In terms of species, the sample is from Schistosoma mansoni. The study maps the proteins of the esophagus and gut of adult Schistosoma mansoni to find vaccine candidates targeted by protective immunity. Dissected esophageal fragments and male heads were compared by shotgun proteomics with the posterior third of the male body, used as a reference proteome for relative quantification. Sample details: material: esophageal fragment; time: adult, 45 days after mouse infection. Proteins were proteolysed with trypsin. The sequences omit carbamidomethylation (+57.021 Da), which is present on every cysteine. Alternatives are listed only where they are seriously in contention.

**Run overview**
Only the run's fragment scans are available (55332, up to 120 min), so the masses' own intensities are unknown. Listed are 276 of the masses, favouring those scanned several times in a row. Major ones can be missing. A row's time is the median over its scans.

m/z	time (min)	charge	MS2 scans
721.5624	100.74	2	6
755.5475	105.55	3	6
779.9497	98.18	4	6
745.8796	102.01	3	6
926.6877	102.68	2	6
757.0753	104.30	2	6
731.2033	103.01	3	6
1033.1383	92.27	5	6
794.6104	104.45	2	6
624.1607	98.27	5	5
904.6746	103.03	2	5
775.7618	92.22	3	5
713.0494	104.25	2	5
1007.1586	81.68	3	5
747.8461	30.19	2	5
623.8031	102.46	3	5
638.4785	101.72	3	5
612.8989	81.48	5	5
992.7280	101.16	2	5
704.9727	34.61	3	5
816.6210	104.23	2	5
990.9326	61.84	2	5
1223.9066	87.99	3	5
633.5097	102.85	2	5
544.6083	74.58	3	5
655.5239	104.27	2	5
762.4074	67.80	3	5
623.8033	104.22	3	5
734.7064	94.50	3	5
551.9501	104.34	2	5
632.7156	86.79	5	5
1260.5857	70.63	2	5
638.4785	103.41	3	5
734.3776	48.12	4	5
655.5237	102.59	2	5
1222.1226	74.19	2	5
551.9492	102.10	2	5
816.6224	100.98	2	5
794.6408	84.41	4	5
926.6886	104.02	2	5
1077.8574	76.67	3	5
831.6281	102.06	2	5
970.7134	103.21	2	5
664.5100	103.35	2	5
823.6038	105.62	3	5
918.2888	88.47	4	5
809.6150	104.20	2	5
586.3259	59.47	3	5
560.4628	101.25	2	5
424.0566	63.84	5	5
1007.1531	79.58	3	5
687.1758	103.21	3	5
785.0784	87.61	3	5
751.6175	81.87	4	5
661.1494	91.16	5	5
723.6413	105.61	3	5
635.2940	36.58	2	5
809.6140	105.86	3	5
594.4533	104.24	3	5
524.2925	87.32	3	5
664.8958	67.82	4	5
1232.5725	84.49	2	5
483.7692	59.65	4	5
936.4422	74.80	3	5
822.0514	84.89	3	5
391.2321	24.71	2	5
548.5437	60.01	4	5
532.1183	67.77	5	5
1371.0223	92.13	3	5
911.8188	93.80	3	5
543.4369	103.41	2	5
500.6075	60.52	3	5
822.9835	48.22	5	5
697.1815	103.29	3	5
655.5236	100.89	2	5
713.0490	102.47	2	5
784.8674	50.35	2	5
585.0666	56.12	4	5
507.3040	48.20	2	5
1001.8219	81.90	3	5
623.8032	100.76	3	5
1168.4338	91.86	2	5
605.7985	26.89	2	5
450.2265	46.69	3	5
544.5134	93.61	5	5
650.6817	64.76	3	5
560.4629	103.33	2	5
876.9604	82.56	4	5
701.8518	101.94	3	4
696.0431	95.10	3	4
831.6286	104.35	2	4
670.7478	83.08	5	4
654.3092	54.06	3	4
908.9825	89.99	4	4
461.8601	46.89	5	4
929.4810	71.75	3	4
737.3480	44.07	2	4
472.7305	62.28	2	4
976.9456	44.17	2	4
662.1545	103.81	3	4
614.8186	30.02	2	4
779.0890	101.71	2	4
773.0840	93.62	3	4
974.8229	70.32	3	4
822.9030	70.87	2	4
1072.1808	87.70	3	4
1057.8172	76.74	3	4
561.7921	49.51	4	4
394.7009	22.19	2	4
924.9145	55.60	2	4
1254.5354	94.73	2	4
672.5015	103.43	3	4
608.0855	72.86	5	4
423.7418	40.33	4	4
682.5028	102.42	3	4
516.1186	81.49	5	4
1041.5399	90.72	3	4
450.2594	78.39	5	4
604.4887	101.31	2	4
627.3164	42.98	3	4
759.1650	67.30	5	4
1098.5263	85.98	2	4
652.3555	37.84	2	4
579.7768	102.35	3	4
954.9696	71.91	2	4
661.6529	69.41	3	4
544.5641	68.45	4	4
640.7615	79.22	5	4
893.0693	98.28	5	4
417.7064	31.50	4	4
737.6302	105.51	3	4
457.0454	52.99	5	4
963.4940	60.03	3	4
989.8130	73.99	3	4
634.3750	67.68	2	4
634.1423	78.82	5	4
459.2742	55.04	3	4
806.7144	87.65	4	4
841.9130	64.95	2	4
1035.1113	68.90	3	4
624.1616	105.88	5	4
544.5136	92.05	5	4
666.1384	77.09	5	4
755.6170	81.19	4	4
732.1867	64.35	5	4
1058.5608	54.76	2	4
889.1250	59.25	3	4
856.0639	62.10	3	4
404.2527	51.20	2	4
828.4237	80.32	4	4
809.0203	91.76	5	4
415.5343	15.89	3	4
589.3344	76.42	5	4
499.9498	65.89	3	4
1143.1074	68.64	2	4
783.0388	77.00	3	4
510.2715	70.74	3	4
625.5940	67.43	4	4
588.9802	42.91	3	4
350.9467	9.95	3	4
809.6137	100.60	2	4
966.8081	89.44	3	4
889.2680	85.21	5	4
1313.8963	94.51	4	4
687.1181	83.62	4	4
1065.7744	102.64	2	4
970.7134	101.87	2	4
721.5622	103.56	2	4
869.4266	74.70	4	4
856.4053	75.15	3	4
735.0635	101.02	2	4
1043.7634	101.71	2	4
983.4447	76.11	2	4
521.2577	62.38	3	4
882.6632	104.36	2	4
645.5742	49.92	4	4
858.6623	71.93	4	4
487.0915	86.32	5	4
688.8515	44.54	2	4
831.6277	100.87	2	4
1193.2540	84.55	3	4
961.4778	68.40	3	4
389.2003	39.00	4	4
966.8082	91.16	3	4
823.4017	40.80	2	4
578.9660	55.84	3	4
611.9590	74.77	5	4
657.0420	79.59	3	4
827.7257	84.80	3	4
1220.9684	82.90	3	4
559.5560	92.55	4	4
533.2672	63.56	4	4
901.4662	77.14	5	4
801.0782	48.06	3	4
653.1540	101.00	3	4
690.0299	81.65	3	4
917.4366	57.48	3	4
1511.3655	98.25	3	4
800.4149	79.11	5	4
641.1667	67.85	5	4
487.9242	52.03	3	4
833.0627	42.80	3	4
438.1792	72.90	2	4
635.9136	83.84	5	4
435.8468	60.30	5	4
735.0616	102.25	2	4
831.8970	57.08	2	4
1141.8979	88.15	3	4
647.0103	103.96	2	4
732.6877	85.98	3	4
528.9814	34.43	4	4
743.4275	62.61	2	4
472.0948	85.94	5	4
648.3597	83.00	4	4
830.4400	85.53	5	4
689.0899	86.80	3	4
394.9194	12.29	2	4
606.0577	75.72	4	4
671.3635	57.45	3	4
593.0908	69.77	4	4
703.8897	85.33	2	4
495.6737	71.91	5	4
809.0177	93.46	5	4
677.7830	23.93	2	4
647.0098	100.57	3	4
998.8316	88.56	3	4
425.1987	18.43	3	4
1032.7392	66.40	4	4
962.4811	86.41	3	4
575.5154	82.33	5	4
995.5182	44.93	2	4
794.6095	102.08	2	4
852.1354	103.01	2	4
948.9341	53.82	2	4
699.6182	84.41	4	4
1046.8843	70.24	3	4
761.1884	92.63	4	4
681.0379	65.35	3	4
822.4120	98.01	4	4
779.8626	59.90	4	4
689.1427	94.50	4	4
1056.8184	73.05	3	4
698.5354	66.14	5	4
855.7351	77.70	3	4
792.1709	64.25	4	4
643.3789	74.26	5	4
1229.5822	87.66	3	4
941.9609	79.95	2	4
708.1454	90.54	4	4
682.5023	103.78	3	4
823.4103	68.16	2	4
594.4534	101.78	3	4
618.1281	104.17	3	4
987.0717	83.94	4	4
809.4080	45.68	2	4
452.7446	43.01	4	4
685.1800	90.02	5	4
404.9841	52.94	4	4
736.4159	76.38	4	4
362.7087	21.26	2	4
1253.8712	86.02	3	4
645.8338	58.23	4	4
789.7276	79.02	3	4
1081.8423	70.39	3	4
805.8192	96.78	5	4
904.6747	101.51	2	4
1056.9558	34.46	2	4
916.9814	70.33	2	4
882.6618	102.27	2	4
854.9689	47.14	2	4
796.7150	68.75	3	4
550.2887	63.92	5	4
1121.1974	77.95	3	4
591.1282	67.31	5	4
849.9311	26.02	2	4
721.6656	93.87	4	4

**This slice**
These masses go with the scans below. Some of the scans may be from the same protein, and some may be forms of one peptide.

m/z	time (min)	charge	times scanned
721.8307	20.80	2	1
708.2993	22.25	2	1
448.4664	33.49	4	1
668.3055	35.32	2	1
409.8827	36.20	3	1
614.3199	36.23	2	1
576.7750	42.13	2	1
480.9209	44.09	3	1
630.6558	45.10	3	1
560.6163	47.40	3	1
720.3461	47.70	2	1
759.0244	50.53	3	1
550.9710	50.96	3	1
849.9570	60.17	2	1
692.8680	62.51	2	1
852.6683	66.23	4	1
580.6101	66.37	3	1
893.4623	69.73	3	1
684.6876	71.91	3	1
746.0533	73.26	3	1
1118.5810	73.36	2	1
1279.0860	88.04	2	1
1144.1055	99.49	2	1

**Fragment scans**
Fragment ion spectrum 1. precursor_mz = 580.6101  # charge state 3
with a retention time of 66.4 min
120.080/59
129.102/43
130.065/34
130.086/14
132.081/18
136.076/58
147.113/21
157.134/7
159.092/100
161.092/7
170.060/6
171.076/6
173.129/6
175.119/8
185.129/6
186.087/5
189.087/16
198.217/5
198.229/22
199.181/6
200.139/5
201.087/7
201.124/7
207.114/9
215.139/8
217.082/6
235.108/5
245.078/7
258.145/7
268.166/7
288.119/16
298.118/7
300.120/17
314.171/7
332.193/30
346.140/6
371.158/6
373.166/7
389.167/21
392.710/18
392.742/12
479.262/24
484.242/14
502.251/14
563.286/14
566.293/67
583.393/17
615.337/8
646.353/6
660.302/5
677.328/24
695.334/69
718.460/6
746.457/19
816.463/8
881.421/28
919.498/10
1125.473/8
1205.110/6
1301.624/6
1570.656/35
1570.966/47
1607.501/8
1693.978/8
Peptide matches:
* TSEALIDEWESFGQK (prob. 99%)
Source protein: Retinol dehydrogenase 12 (A0A5K4F5X6)
Peak identities: 159.092 = imm. W, 695.334 = y_6, 566.293 = y_5, 120.080 = imm. F, 129.102 = y_1-H2O, 332.193 = y_3, 881.421 = y_7, 479.262 = y_4, 677.328 = y_6-H2O, 147.113 = y_1, 389.167 = b_4, 300.120 = b_3-H2O, 189.087 = b_2, 288.119 = int. SEA, 130.086 = y_1-NH3, 502.251 = b_5, 484.242 = b_5-H2O, 207.114 = int. SF-CO, 615.337 = b_6, 258.145 = y_2-NH3, 157.134 = int. AL-CO, 161.092 = a_2, 245.078 = int. DE, 201.087 = int. EA, 314.171 = int. EAL, 371.158 = b_4-H2O, 185.129 = int. AL, 171.076 = b_2-H2O, 217.082 = int. SE, 235.108 = int. SF, 186.087 = int. GQ

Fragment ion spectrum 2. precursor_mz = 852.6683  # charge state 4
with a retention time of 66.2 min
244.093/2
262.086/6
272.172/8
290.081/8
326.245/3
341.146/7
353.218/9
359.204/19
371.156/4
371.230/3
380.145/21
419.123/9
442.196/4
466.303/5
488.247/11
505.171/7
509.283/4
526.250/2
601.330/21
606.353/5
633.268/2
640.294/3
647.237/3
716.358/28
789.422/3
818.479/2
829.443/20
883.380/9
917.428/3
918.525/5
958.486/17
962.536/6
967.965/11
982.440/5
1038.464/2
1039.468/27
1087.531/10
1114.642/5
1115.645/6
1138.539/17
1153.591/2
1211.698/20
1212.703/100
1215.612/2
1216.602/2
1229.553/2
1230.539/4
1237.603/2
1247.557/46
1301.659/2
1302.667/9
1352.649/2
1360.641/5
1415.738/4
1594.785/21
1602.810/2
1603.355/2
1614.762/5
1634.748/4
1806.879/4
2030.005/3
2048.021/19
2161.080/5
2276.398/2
Peptide matches:
* TCNEKPSVLSVHLEPDQLICEELDLESPR (prob. 99%)
Source protein: Retinol dehydrogenase 12 (A0A5K4F5X6)
Peak identities: 1247.557 = y_10, 716.358 = y_6, 1594.785 = b_14, 601.330 = y_5, 829.443 = y_7, 2048.021 = b_18, 359.204 = y_3, 958.486 = y_8, 488.247 = y_4, 967.965 = b_17++, 1087.531 = y_9, 419.123 = int. CEE, 290.081 = int. CE, 272.172 = y_2, 505.171 = b_4, 341.146 = int. PDQ, 262.086 = b_2, 2161.080 = b_19, 1360.641 = y_11, 1230.539 = y_10-NH3, 1806.879 = b_16, 2030.005 = b_18-H2O, 244.093 = int. NE, 1229.553 = y_10-H2O, 1215.612 = b_11, 633.268 = b_5

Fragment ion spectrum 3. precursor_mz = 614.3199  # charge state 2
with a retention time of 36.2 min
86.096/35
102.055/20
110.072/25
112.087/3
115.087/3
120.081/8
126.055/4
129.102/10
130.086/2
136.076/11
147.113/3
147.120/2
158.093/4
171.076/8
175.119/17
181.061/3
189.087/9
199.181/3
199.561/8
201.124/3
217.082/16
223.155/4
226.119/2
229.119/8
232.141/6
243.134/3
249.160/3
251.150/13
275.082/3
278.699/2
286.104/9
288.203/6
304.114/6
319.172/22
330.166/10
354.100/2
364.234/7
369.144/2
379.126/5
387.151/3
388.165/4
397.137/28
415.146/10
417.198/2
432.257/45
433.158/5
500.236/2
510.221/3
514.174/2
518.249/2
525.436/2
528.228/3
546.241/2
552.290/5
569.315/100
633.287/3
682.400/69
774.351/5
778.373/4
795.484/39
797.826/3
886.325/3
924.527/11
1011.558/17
Peptide matches:
* ESSELLHLSGR (prob. 99%)
Source protein: Serine/threonine protein phosphatase 2a regulatory subunit A, putative (G4LUR0)
Peak identities: 569.315 = y_5, 682.400 = y_6, 432.257 = y_4, 795.484 = y_7, 86.096 = imm. L/I, 110.072 = imm. H, 319.172 = y_3, 102.055 = a_1, 1011.558 = y_9, 175.119 = y_1, 217.082 = b_2, 251.150 = int. LH, 924.527 = y_8, 415.146 = b_4-H2O, 330.166 = int. SEL, 189.087 = a_2, 286.104 = b_3-H2O, 364.234 = int. LLH, 232.141 = y_2, 304.114 = b_3, 552.290 = y_5-NH3, 433.158 = b_4, 778.373 = b_7-H2O, 223.155 = int. LH-CO, 158.093 = y_1-NH3, 243.134 = int. EL, 112.087 = imm. R-NH3, 528.228 = b_5-H2O, 201.124 = int. LS, 417.198 = int. SSEL, 518.249 = a_5, 546.241 = b_5

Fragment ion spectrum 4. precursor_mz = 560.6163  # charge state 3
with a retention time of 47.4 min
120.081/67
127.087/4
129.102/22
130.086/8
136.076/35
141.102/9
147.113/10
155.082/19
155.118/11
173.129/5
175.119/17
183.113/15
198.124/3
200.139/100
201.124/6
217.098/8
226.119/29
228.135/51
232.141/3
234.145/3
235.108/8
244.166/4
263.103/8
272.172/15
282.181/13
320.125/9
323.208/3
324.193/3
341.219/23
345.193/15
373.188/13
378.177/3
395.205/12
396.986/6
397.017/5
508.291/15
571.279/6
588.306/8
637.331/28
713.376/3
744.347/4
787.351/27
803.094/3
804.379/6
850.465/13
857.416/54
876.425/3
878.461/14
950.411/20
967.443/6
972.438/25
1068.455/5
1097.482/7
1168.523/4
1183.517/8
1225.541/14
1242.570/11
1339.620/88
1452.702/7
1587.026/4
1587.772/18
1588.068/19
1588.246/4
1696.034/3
Peptide matches:
* NLIPGAFYSECRPR (prob. 99%)
Source protein: Retinol dehydrogenase 12 (A0A5K4F5X6)
Peak identities: 200.139 = a_2, 1339.620 = y_11, 120.081 = imm. F, 228.135 = b_2, 136.076 = imm. Y, 226.119 = int. PGA, 787.351 = y_6-NH3, 341.219 = b_3, 950.411 = y_7-NH3, 155.082 = int. PG, 175.119 = y_1, 272.172 = y_2, 1225.541 = y_10-NH3, 373.188 = int. PGAF, 1242.570 = y_10, 588.306 = y_4, 1452.702 = y_12, 1097.482 = y_8-NH3, 571.279 = y_4-NH3, 804.379 = y_6, 967.443 = y_7, 1168.523 = y_9-NH3, 127.087 = int. PG-CO, 324.193 = b_3-NH3, 323.208 = b_3-H2O
Likely interfering peptide: FDGYELYGR, 2+, precursor 560.26. Ions: 232.141 = y_2, 263.103 = b_2, 320.125 = b_3, 395.205 = y_3, 508.291 = y_4, 637.331 = y_5, 857.416 = y_7, 972.438 = y_8

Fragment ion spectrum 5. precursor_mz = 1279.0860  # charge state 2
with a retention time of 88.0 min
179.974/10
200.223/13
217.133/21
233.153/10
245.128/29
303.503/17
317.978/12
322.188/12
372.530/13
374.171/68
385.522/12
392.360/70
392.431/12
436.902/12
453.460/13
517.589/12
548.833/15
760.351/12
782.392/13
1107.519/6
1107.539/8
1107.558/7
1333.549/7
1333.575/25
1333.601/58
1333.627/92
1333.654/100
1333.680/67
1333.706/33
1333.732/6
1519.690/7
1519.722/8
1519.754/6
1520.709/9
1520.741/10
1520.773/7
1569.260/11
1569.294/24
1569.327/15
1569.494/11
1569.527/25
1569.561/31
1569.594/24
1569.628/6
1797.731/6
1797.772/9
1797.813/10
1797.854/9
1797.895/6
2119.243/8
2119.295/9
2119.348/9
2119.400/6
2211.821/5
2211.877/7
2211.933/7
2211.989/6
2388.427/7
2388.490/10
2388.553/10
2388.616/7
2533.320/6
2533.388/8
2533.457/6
Peptide matches:
* TGDPFEIDYWPEPLDVTMEFR (prob. 90%)
Source protein: AMP deaminase (A0A5K4F3M5)
Peak identities: 1333.654 = y_11, 782.392 = y_6, 760.351 = b_7, 322.188 = y_2, 1797.813 = y_14, 1519.722 = y_12, 1107.558 = y_9

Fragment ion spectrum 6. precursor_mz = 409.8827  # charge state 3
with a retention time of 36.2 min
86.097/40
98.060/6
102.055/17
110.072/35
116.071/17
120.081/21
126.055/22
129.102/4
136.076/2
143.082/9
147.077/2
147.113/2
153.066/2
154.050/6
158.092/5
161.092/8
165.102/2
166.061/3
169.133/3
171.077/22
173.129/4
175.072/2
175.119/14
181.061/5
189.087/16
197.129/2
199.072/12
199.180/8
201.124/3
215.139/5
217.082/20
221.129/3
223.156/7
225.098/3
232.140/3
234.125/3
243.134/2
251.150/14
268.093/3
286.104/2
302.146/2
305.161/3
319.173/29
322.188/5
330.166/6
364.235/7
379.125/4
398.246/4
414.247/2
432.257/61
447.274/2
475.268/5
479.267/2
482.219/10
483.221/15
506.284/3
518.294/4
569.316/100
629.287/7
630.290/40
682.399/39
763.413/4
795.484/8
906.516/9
Same neutral mass as scan 3, at another charge and at about the same time. The peaks in common include that scan's b_2, y_1, y_2, y_3, y_4, y_5, y_6 and y_7.
Peptide matches:
* ESSELLHLSGR (prob. 99%)
Source protein: Serine/threonine protein phosphatase 2a regulatory subunit A, putative (G4LUR0)
Peak identities: 569.316 = y_5, 432.257 = y_4, 86.097 = imm. L/I, 682.399 = y_6, 110.072 = imm. H, 319.173 = y_3, 217.082 = b_2, 102.055 = a_1, 189.087 = a_2, 251.150 = int. LH, 175.119 = y_1, 199.072 = b_2-H2O, 906.516 = y_8-H2O, 795.484 = y_7, 364.235 = int. LLH, 223.156 = int. LH-CO, 330.166 = int. SEL, 215.139 = int. EL-CO, 158.092 = y_1-NH3, 173.129 = int. LS-CO, 398.246 = y_7++, 201.124 = int. LS, 506.284 = y_9++, 232.140 = y_2, 147.077 = int. SS-CO, 414.247 = y_4-H2O, 243.134 = int. EL, 286.104 = b_3-H2O, 175.072 = int. SS, 302.146 = y_3-NH3

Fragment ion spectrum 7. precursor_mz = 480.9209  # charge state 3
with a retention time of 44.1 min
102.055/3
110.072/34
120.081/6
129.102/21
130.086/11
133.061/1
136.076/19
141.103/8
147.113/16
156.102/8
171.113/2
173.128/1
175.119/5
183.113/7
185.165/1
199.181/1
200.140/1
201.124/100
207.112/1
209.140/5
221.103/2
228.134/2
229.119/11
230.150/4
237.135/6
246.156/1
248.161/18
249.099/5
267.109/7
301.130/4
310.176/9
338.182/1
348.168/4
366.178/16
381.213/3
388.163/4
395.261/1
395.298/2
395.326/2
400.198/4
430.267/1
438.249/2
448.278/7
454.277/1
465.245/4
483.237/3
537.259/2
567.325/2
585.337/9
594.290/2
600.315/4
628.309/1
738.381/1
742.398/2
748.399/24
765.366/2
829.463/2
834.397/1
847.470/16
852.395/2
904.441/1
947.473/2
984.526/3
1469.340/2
Peptide matches:
* DIVEHVYHSITK (prob. 99%)
Source protein: Acyl carrier protein (G4VSN6)
Peak identities: 201.124 = a_2, 110.072 = imm. H, 748.399 = y_6, 129.102 = y_1-H2O, 136.076 = imm. Y, 248.161 = y_2, 366.178 = int. VEH, 847.470 = y_7, 147.113 = y_1, 229.119 = b_2, 130.086 = y_1-NH3, 585.337 = y_5, 310.176 = b_3-H2O, 267.109 = int. EH, 448.278 = y_4, 237.135 = int. HV, 209.140 = int. HV-CO, 249.099 = int. EH-H2O, 230.150 = y_2-H2O, 465.245 = int. VEHV, 348.168 = int. VEH-H2O, 400.198 = int. HVY, 388.163 = int. YHS, 301.130 = int. YH, 102.055 = imm. E, 984.526 = y_8, 567.325 = y_5-H2O, 537.259 = int. HVYH, 829.463 = y_7-H2O, 594.290 = b_5, 430.267 = y_4-H2O, 338.182 = int. HSI

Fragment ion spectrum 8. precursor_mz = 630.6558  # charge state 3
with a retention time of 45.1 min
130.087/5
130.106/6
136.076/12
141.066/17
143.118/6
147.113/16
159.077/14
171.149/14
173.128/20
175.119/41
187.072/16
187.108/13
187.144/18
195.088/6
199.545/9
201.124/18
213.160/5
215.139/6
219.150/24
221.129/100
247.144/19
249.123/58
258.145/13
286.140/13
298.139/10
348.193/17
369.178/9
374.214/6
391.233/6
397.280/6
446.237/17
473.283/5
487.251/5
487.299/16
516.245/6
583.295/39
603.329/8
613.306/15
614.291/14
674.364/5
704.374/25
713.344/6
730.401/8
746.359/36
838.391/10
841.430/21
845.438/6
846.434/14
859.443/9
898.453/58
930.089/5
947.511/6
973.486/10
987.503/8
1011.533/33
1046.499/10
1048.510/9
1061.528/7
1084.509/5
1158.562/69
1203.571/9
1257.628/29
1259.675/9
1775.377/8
Peptide matches:
* ADVTFVVGQNIYHGNQK (prob. 99%)
Source protein: BTB domain-containing protein (A0A5K4F8A7)
Peak identities: 1158.562 = y_10, 583.295 = y_5, 746.359 = y_6, 1257.628 = y_11, 348.193 = int. VTF, 446.237 = y_4, 147.113 = y_1, 187.072 = b_2, 159.077 = a_2, 258.145 = a_3, 286.140 = b_3, 136.076 = imm. Y, 973.486 = y_8, 859.443 = y_7, 369.178 = b_4-H2O, 516.245 = b_5-H2O, 1084.509 = y_9-NH3, 487.251 = y_8++, 130.087 = y_1-NH3

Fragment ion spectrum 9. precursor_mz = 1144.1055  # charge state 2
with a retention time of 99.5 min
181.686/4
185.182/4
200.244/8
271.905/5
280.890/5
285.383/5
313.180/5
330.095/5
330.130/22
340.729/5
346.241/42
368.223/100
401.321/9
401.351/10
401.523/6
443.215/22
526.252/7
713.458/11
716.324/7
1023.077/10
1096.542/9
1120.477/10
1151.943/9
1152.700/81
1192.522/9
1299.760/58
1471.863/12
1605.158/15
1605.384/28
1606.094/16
Peptide matches:
* [Acetyl]-TADLTDESLFPIAILIDELR (prob. 60%)
Source protein: Serine/threonine protein phosphatase 2a regulatory subunit A, putative (G4LUR0), if the peptide is right
Peak identities: 1152.700 = y_10, 1299.760 = y_11, 443.215 = b_4, 330.130 = b_3, 526.252 = b_5-H2O

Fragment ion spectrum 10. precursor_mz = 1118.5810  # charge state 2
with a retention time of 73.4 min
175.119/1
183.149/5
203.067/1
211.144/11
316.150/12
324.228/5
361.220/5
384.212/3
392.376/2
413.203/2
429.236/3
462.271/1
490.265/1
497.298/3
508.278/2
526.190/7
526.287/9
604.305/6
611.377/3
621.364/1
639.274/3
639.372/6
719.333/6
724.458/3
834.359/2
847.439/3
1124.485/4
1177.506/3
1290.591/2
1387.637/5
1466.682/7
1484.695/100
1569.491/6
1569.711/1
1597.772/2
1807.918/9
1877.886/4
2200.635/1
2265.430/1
Peptide matches:
* SDLLPLLPPLSQQDDQDSVR (prob. 99%)
Source protein: Serine/threonine protein phosphatase 2a regulatory subunit A, putative (G4LUR0)
Peak identities: 1484.695 = y_13, 316.150 = b_3, 211.144 = int. LP, 526.287 = b_5, 1807.918 = y_16, 1466.682 = y_13-H2O, 639.372 = b_6, 604.305 = y_5, 719.333 = y_6, 1387.637 = y_12, 324.228 = int. LLP, 361.220 = y_3, 183.149 = int. LP-CO, 611.377 = a_6, 429.236 = b_4, 1177.506 = y_10, 1290.591 = y_11, 508.278 = b_5-H2O, 1597.772 = y_14, 834.359 = y_7, 175.119 = y_1, 621.364 = b_6-H2O, 203.067 = b_2

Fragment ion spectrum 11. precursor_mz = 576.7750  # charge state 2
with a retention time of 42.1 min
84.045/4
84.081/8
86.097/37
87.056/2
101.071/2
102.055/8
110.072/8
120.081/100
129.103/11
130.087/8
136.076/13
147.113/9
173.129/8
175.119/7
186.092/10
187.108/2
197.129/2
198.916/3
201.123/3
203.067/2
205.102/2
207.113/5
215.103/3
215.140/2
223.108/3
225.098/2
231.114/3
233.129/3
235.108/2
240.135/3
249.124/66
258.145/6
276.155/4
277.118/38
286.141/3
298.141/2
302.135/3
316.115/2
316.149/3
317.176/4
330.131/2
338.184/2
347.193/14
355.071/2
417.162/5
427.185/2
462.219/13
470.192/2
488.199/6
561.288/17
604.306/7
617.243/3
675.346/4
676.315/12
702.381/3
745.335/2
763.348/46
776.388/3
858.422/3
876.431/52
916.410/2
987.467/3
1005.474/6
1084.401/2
Peptide matches:
* FEISDVDAEK (prob. 99%)
Source protein: Acyl carrier protein (G4VSN6)
Peak identities: 120.081 = imm. F, 249.124 = a_2, 876.431 = y_8, 763.348 = y_7, 277.118 = b_2, 86.097 = imm. L/I, 561.288 = y_5, 347.193 = y_3, 462.219 = y_4, 676.315 = y_6, 129.103 = y_1-H2O, 147.113 = y_1, 173.129 = int. IS-CO, 84.081 = imm. K-NH3, 130.087 = y_1-NH3, 102.055 = imm. E, 1005.474 = y_9, 258.145 = y_2-H2O, 417.162 = int. SDVD, 276.155 = y_2, 84.045 = imm. E-H2O, 201.123 = int. IS, 316.149 = int. ISD, 286.141 = int. VDA, 858.422 = y_8-H2O, 987.467 = y_9-H2O, 302.135 = int. SDV, 215.103 = int. DV, 203.067 = int. SD, 316.115 = int. DAE, 298.141 = int. ISD-H2O, 330.131 = int. DVD, 745.335 = y_7-H2O, 187.108 = int. DV-CO

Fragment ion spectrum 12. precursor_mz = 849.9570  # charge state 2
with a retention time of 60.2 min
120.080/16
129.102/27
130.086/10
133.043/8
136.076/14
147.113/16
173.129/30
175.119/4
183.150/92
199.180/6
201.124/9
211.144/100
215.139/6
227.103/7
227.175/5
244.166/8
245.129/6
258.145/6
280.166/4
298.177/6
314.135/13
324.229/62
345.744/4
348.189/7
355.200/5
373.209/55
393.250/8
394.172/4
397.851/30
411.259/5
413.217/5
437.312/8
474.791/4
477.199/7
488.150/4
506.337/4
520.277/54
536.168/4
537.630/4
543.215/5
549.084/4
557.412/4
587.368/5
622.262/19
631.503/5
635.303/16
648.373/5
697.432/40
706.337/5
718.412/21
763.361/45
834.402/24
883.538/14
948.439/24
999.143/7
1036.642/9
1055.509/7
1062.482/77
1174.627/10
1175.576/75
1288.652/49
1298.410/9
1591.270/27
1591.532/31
Peptide matches:
* SIPILINNAGADFPEK (prob. 99%)
Source protein: Retinol dehydrogenase 12 (A0A5K4F5X6)
Peak identities: 211.144 = int. IP, 183.150 = int. IP-CO, 1062.482 = y_10, 1175.576 = y_11, 324.229 = int. IPI, 373.209 = y_3, 520.277 = y_4, 1288.652 = y_12, 763.361 = y_7, 173.129 = a_2, 129.102 = y_1-H2O, 834.402 = y_8, 948.439 = y_9, 147.113 = y_1, 635.303 = y_5, 120.080 = imm. F, 130.086 = y_1-NH3, 201.124 = b_2, 393.250 = b_4-H2O, 437.312 = int. IPIL, 227.103 = int. PE, 199.180 = int. IL-CO, 258.145 = y_2-H2O, 298.177 = b_3, 245.129 = int. FP, 413.217 = int. INNA, 706.337 = y_6, 355.200 = y_3-H2O, 227.175 = int. IL, 411.259 = b_4, 506.337 = b_5-H2O, 280.166 = b_3-H2O

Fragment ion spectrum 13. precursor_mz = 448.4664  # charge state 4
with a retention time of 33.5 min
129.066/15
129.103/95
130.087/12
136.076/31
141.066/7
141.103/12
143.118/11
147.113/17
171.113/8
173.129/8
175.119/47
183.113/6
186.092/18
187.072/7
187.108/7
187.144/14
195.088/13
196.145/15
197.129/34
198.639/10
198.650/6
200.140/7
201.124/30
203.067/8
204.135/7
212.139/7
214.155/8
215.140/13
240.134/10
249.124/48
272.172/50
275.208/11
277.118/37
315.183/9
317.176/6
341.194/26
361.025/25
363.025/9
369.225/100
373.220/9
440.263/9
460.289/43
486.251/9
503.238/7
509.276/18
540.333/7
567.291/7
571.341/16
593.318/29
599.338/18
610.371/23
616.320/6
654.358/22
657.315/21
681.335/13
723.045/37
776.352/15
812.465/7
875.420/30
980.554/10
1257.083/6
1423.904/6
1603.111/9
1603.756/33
Peptide matches:
* FEISDVDAEKM[Oxidation]HTPR (prob. 90%)
Source protein: Acyl carrier protein (G4VSN6)
Peak identities: 272.172 = y_2, 249.124 = a_2, 175.119 = y_1, 277.118 = b_2, 593.318 = y_5-CH4SO, 657.315 = y_5, 373.220 = y_3
Likely interfering peptide: TPNGEWKPATTGLVHGK, 4+, precursor 448.99. Ions: 147.113 = y_1, 204.135 = y_2, 341.194 = y_3, 440.263 = y_4, 610.371 = y_6, 812.465 = y_8, 980.554 = y_10

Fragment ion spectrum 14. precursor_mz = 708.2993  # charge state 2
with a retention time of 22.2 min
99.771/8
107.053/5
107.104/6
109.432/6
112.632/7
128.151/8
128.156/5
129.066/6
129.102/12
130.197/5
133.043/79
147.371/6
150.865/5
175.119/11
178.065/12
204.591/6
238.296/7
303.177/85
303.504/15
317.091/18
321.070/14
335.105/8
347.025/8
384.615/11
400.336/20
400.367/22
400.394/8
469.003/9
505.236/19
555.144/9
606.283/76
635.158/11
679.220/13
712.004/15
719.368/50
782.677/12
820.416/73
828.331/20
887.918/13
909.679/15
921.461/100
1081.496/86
Peptide matches:
* SSCCTTLTSDQR (prob. 99%)
Source protein: BTB domain-containing protein (A0A5K4F8A7)
Peak identities: 921.461 = y_8, 1081.496 = y_9, 303.177 = y_2, 133.043 = imm. C(cam), 606.283 = y_5, 820.416 = y_7, 719.368 = y_6, 505.236 = y_4, 317.091 = b_3-H2O, 321.070 = int. CC, 679.220 = b_6-H2O, 175.119 = y_1, 335.105 = b_3

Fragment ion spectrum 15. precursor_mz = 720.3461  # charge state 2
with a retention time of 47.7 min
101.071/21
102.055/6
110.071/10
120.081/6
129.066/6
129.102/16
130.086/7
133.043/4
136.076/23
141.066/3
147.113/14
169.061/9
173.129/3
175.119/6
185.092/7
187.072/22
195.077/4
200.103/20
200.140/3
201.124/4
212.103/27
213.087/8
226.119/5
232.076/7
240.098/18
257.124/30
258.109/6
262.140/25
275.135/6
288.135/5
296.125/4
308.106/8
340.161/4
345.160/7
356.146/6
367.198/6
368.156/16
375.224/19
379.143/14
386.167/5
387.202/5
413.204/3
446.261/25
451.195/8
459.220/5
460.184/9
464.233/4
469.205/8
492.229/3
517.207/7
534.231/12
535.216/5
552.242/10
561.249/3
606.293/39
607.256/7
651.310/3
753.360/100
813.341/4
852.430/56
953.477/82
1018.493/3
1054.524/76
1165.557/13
Peptide matches:
* EGAQTTVFCALDK (prob. 99%)
Source protein: Retinol dehydrogenase 12 (A0A5K4F5X6)
Peak identities: 753.360 = y_6, 953.477 = y_8, 1054.524 = y_9, 852.430 = y_7, 606.293 = y_5, 257.124 = int. GAQ, 446.261 = y_4, 262.140 = y_2, 187.072 = b_2, 101.071 = imm. Q, 200.103 = int. AQ, 375.224 = y_3, 240.098 = b_3-H2O, 368.156 = b_4-H2O, 129.102 = y_1-H2O, 147.113 = y_1, 379.143 = int. FCA, 1165.557 = y_10-NH3, 169.061 = b_2-H2O, 460.184 = int. CALD, 469.205 = b_5-H2O, 308.106 = int. FC, 232.076 = int. CA, 130.086 = y_1-NH3, 345.160 = int. CAL, 129.066 = int. GA, 258.109 = b_3, 120.081 = imm. F, 102.055 = a_1, 386.167 = b_4, 201.124 = int. TV, 133.043 = imm. C(cam), 173.129 = int. TV-CO, 492.229 = int. FCAL

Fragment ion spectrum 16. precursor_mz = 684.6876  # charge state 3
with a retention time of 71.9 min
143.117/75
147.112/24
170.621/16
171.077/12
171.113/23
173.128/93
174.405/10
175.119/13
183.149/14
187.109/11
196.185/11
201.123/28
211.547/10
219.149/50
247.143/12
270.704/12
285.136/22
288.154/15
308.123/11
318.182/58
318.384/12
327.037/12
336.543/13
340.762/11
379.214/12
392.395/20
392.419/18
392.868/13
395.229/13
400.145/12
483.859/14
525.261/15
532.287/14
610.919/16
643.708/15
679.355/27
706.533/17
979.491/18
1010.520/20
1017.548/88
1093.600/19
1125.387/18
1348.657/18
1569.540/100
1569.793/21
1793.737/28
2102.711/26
Peptide matches:
* GLFVSLSTDDPLQFHFTK (prob. 90%)
Source protein: AMP deaminase (A0A5K4F3M5)
Peak identities: 1017.548 = y_8, 143.117 = a_2, 318.182 = b_3, 679.355 = y_5, 147.112 = y_1, 171.113 = b_2, 1348.657 = y_11, 288.154 = int. SLS, 532.287 = y_4, 395.229 = y_3

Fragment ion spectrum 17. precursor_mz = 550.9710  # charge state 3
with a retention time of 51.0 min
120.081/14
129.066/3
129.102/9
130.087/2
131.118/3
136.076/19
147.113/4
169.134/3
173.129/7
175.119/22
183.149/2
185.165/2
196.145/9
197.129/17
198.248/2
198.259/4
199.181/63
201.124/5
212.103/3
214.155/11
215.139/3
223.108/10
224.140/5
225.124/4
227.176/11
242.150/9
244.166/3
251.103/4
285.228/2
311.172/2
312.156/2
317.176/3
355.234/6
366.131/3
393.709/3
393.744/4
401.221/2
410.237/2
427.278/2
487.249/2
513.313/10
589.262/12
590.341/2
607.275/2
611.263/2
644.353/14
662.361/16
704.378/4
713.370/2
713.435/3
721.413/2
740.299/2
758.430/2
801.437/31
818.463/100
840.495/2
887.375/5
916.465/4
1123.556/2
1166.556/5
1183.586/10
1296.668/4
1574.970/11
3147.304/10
Peptide matches:
* LIQLSYDPNYLRR (prob. 99%)
Source protein: Serine/threonine protein phosphatase 2a regulatory subunit A, putative (G4LUR0)
Peak identities: 818.463 = y_6, 199.181 = a_2, 801.437 = y_6-NH3, 175.119 = y_1, 136.076 = imm. Y, 644.353 = int. PNYLR, 214.155 = int. IQ-CO, 227.176 = b_2, 223.108 = int. SY-CO, 1183.586 = y_9, 242.150 = int. IQ, 173.129 = int. LS-CO, 355.234 = b_3, 201.124 = int. LS, 1166.556 = y_9-NH3, 1296.668 = y_10, 704.378 = y_5-NH3, 916.465 = y_7-NH3, 251.103 = int. SY, 366.131 = int. SYD, 212.103 = int. PN, 721.413 = y_5, 401.221 = y_6-NH3++, 427.278 = y_3-NH3, 590.341 = y_4-NH3

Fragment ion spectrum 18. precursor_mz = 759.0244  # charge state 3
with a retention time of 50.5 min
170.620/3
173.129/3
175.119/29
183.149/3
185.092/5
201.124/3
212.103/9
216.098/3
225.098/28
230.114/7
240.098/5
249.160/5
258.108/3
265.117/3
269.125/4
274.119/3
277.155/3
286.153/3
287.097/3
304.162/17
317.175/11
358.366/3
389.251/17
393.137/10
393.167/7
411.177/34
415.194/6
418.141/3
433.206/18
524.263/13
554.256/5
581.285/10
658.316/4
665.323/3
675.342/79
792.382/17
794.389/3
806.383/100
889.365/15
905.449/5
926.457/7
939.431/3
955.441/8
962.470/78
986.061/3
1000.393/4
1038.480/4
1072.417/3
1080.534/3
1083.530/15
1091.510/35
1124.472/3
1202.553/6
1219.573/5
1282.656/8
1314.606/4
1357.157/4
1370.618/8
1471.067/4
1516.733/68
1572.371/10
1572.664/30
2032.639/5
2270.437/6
Peptide matches:
* SHWLGPNYTQEGVMGNDITR (prob. 99%)
Source protein: AMP deaminase (A0A5K4F3M5)
Peak identities: 806.383 = y_7, 675.342 = y_6, 962.470 = y_9, 1091.510 = y_10, 411.177 = b_3, 175.119 = y_1, 225.098 = b_2, 389.251 = y_3, 792.382 = b_7, 524.263 = b_4, 581.285 = b_5, 212.103 = int. PN, 955.441 = b_8, 1370.618 = b_12, 230.114 = int. TQ, 393.167 = b_3-H2O, 1202.553 = y_11-NH3, 1219.573 = y_11, 905.449 = y_8, 240.098 = int. QE-H2O, 269.125 = int. GPN, 658.316 = y_6-NH3, 1038.480 = b_9-H2O, 258.108 = int. QE, 265.117 = int. YT, 287.097 = int. GND, 418.141 = int. MGND

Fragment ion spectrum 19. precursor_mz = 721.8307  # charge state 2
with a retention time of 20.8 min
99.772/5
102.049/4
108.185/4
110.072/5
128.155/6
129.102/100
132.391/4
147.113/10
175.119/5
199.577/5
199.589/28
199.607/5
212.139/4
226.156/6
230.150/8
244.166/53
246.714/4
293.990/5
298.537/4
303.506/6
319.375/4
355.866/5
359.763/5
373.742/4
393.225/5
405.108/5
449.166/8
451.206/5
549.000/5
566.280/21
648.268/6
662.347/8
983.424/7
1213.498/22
Peptide matches:
* TKSDTYVCEDPK (prob. 90%)
Source protein: AMP deaminase (A0A5K4F3M5)
Peak identities: 129.102 = y_1-H2O, 244.166 = y_2, 1213.498 = y_10, 147.113 = y_1, 230.150 = b_2, 226.156 = y_2-H2O, 648.268 = y_5, 405.108 = int. CED, 212.139 = b_2-H2O

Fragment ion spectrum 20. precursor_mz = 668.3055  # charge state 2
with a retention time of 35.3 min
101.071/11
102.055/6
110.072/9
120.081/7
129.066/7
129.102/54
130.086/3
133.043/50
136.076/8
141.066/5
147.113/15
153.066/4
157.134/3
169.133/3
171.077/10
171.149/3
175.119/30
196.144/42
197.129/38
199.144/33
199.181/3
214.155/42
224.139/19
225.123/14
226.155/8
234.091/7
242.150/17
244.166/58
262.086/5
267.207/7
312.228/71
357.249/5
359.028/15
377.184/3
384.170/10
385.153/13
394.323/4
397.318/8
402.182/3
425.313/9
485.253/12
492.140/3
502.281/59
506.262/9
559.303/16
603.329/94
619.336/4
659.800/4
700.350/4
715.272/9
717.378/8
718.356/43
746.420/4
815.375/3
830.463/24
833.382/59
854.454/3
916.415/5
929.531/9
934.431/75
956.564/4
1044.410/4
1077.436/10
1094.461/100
Peptide matches:
* QLCTDDTPMVR (prob. 99%)
Source protein: Serine/threonine protein phosphatase 2a regulatory subunit A, putative (G4LUR0)
Peak identities: 1094.461 = y_9, 603.329 = y_5, 934.431 = y_8, 833.382 = y_7, 502.281 = y_4, 133.043 = imm. C(cam), 718.356 = y_6, 214.155 = a_2, 175.119 = y_1, 224.139 = b_2-H2O, 242.150 = b_2, 225.123 = b_2-NH3, 385.153 = b_3-NH3, 485.253 = y_4-NH3, 101.071 = a_1, 384.170 = b_3-H2O, 1077.436 = y_9-NH3, 715.272 = b_6-H2O, 234.091 = int. CT-CO, 262.086 = int. CT, 916.415 = y_8-H2O, 700.350 = y_6-H2O, 1044.410 = b_9-H2O, 815.375 = y_7-H2O, 402.182 = b_3, 492.140 = int. CTDD

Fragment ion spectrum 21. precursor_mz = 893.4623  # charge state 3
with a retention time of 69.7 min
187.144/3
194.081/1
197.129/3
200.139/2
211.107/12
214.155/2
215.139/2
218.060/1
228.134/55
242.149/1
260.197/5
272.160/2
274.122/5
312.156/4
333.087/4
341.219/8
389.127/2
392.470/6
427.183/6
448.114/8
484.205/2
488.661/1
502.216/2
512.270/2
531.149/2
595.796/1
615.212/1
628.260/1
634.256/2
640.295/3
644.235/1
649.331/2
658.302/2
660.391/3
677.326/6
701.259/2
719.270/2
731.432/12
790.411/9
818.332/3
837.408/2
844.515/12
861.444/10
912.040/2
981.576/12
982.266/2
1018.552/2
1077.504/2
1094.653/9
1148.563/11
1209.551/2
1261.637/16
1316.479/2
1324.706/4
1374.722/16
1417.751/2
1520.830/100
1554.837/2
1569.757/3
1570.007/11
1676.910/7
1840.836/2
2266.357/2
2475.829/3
Peptide matches:
* VQICGDDTLGVPVDDLHLASEALIK (prob. 99%)
Source protein: AMP deaminase (A0A5K4F3M5)
Peak identities: 1520.830 = y_14, 228.134 = b_2, 844.515 = y_8, 211.107 = b_2-NH3, 981.576 = y_9, 731.432 = y_7, 1094.653 = y_10, 341.219 = b_3, 448.114 = int. CGDD, 1676.910 = y_16, 427.183 = int. PVDD, 677.326 = int. PVDDLH, 274.122 = int. IC, 260.197 = y_2, 312.156 = int. PVD, 333.087 = int. CGD, 1324.706 = y_12, 660.391 = y_6, 197.129 = int. VP, 187.144 = y_3++, 215.139 = int. TL, 214.155 = int. QI-CO, 200.139 = a_2, 272.160 = int. TLG, 389.127 = int. GDDT, 218.060 = int. CG, 242.149 = int. QI

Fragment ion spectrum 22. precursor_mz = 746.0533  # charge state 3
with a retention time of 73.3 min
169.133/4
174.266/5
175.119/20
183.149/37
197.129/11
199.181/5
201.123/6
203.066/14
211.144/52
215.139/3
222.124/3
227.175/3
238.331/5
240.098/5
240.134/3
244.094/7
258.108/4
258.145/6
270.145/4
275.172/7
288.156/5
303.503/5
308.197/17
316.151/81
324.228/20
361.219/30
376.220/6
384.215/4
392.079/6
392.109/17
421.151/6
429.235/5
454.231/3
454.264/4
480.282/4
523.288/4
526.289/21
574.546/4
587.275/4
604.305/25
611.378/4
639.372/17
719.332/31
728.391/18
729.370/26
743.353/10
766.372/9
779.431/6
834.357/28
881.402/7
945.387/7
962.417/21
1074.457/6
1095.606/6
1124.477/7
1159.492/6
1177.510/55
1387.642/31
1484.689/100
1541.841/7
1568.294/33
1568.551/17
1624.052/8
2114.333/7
The same neutral mass as scan 10, in a different charge state and at about the same time. Shared peaks include that scan's y_1, y_3, y_5, y_6, y_7, y_10, y_12 and y_13.
Peptide matches:
* SDLLPLLPPLSQQDDQDSVR (prob. 99%)
Source protein: Serine/threonine protein phosphatase 2a regulatory subunit A, putative (G4LUR0)
Peak identities: 1484.689 = y_13, 316.151 = b_3, 1177.510 = y_10, 211.144 = int. LP, 183.149 = int. LP-CO, 719.332 = y_6, 1387.642 = y_12, 361.219 = y_3, 834.357 = y_7, 604.305 = y_5, 526.289 = b_5, 962.417 = y_8, 324.228 = int. LLP, 175.119 = y_1, 639.372 = b_6, 308.197 = int. LPP, 203.066 = b_2, 945.387 = y_8-NH3, 244.094 = int. QD, 1159.492 = y_10-H2O, 201.123 = int. LS, 429.235 = b_4, 288.156 = a_3, 199.181 = int. LL-CO, 523.288 = int. PPLSQ, 611.378 = a_6, 587.275 = y_5-NH3, 227.175 = int. LL

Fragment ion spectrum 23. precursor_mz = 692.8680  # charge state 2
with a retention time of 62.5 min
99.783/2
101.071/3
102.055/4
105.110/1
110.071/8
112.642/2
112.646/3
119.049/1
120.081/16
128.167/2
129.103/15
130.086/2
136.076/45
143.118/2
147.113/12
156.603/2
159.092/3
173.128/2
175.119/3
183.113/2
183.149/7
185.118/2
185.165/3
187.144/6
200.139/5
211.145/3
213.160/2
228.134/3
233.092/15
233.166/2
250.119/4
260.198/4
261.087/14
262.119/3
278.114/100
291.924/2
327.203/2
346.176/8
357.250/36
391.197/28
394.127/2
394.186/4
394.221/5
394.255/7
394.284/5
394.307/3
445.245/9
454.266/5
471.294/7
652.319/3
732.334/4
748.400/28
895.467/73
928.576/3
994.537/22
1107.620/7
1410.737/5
Peptide matches:
* YNLVFGGYNPLK (prob. 99%)
Source protein: BTB domain-containing protein (A0A5K4F8A7)
Peak identities: 278.114 = b_2, 895.467 = y_8, 136.076 = imm. Y, 357.250 = y_3, 748.400 = y_7, 391.197 = b_3, 994.537 = y_9, 120.081 = imm. F, 129.103 = y_1-H2O, 261.087 = b_2-NH3, 147.113 = y_1, 1107.620 = y_10, 183.149 = int. PL-CO, 471.294 = y_4, 454.266 = y_4-NH3, 200.139 = int. NL-CO, 260.198 = y_2, 250.119 = a_2, 228.134 = int. NL, 185.165 = int. LV-CO, 211.145 = int. PL, 262.119 = int. FGG, 130.086 = y_1-NH3, 327.203 = int. NLV, 213.160 = int. LV

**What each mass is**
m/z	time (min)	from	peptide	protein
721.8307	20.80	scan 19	TKSDTYVCEDPK	AMP deaminase (A0A5K4F3M5)
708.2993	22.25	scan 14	SSCCTTLTSDQR	BTB domain-containing protein (A0A5K4F8A7)
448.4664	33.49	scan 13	FEISDVDAEKM[Oxidation]HTPR	Acyl carrier protein (G4VSN6)
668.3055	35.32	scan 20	QLCTDDTPMVR	Serine/threonine protein phosphatase 2a regulatory subunit A, putative (G4LUR0)
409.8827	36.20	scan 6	ESSELLHLSGR	Serine/threonine protein phosphatase 2a regulatory subunit A, putative (G4LUR0)
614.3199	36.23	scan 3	ESSELLHLSGR	Serine/threonine protein phosphatase 2a regulatory subunit A, putative (G4LUR0)
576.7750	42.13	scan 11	FEISDVDAEK	Acyl carrier protein (G4VSN6)
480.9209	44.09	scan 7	DIVEHVYHSITK	Acyl carrier protein (G4VSN6)
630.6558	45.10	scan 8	ADVTFVVGQNIYHGNQK	BTB domain-containing protein (A0A5K4F8A7)
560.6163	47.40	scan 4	NLIPGAFYSECRPR	Retinol dehydrogenase 12 (A0A5K4F5X6)
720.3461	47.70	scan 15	EGAQTTVFCALDK	Retinol dehydrogenase 12 (A0A5K4F5X6)
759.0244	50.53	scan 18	SHWLGPNYTQEGVMGNDITR	AMP deaminase (A0A5K4F3M5)
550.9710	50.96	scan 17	LIQLSYDPNYLRR	Serine/threonine protein phosphatase 2a regulatory subunit A, putative (G4LUR0)
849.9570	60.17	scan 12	SIPILINNAGADFPEK	Retinol dehydrogenase 12 (A0A5K4F5X6)
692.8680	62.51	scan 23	YNLVFGGYNPLK	BTB domain-containing protein (A0A5K4F8A7)
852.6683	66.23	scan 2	TCNEKPSVLSVHLEPDQLICEELDLESPR	Retinol dehydrogenase 12 (A0A5K4F5X6)
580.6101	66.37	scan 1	TSEALIDEWESFGQK	Retinol dehydrogenase 12 (A0A5K4F5X6)
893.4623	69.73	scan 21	VQICGDDTLGVPVDDLHLASEALIK	AMP deaminase (A0A5K4F3M5)
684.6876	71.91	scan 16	GLFVSLSTDDPLQFHFTK	AMP deaminase (A0A5K4F3M5)
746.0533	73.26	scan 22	SDLLPLLPPLSQQDDQDSVR	Serine/threonine protein phosphatase 2a regulatory subunit A, putative (G4LUR0)
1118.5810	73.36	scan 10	SDLLPLLPPLSQQDDQDSVR	Serine/threonine protein phosphatase 2a regulatory subunit A, putative (G4LUR0)
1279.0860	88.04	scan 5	TGDPFEIDYWPEPLDVTMEFR	AMP deaminase (A0A5K4F3M5)
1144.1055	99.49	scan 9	[Acetyl]-TADLTDESLFPIAILIDELR (uncertain)	Serine/threonine protein phosphatase 2a regulatory subunit A, putative (G4LUR0), if the peptide is right

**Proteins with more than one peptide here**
- Scans 1, 2, 4, 12 and 15: 5 peptides of Retinol dehydrogenase 12 (A0A5K4F5X6). These scans cover residues 95-123, 138-153, 280-306 and 324-338 of its 338 residues.
- Scans 3, 6, 10, 17, 20 and 22: 4 peptides of Serine/threonine protein phosphatase 2a regulatory subunit A, putative (G4LUR0). These scans cover residues 172-182, 203-222, 487-499 and 584-594 of its 594 residues. Scan 9 may belong here too.
- Scans 5, 16, 18, 19 and 21: 5 peptides of AMP deaminase (A0A5K4F3M5). These scans cover residues 231-255, 355-375, 514-525, 832-849 and 889-908 of its 971 residues.
- Scans 7, 11 and 13: 3 peptides of Acyl carrier protein (G4VSN6). These scans cover residues 109-135 of its 140 residues.
- Scans 8, 14 and 23: 3 peptides of BTB domain-containing protein (A0A5K4F8A7). These scans cover residues 41-57 and 947-970 of its 983 residues.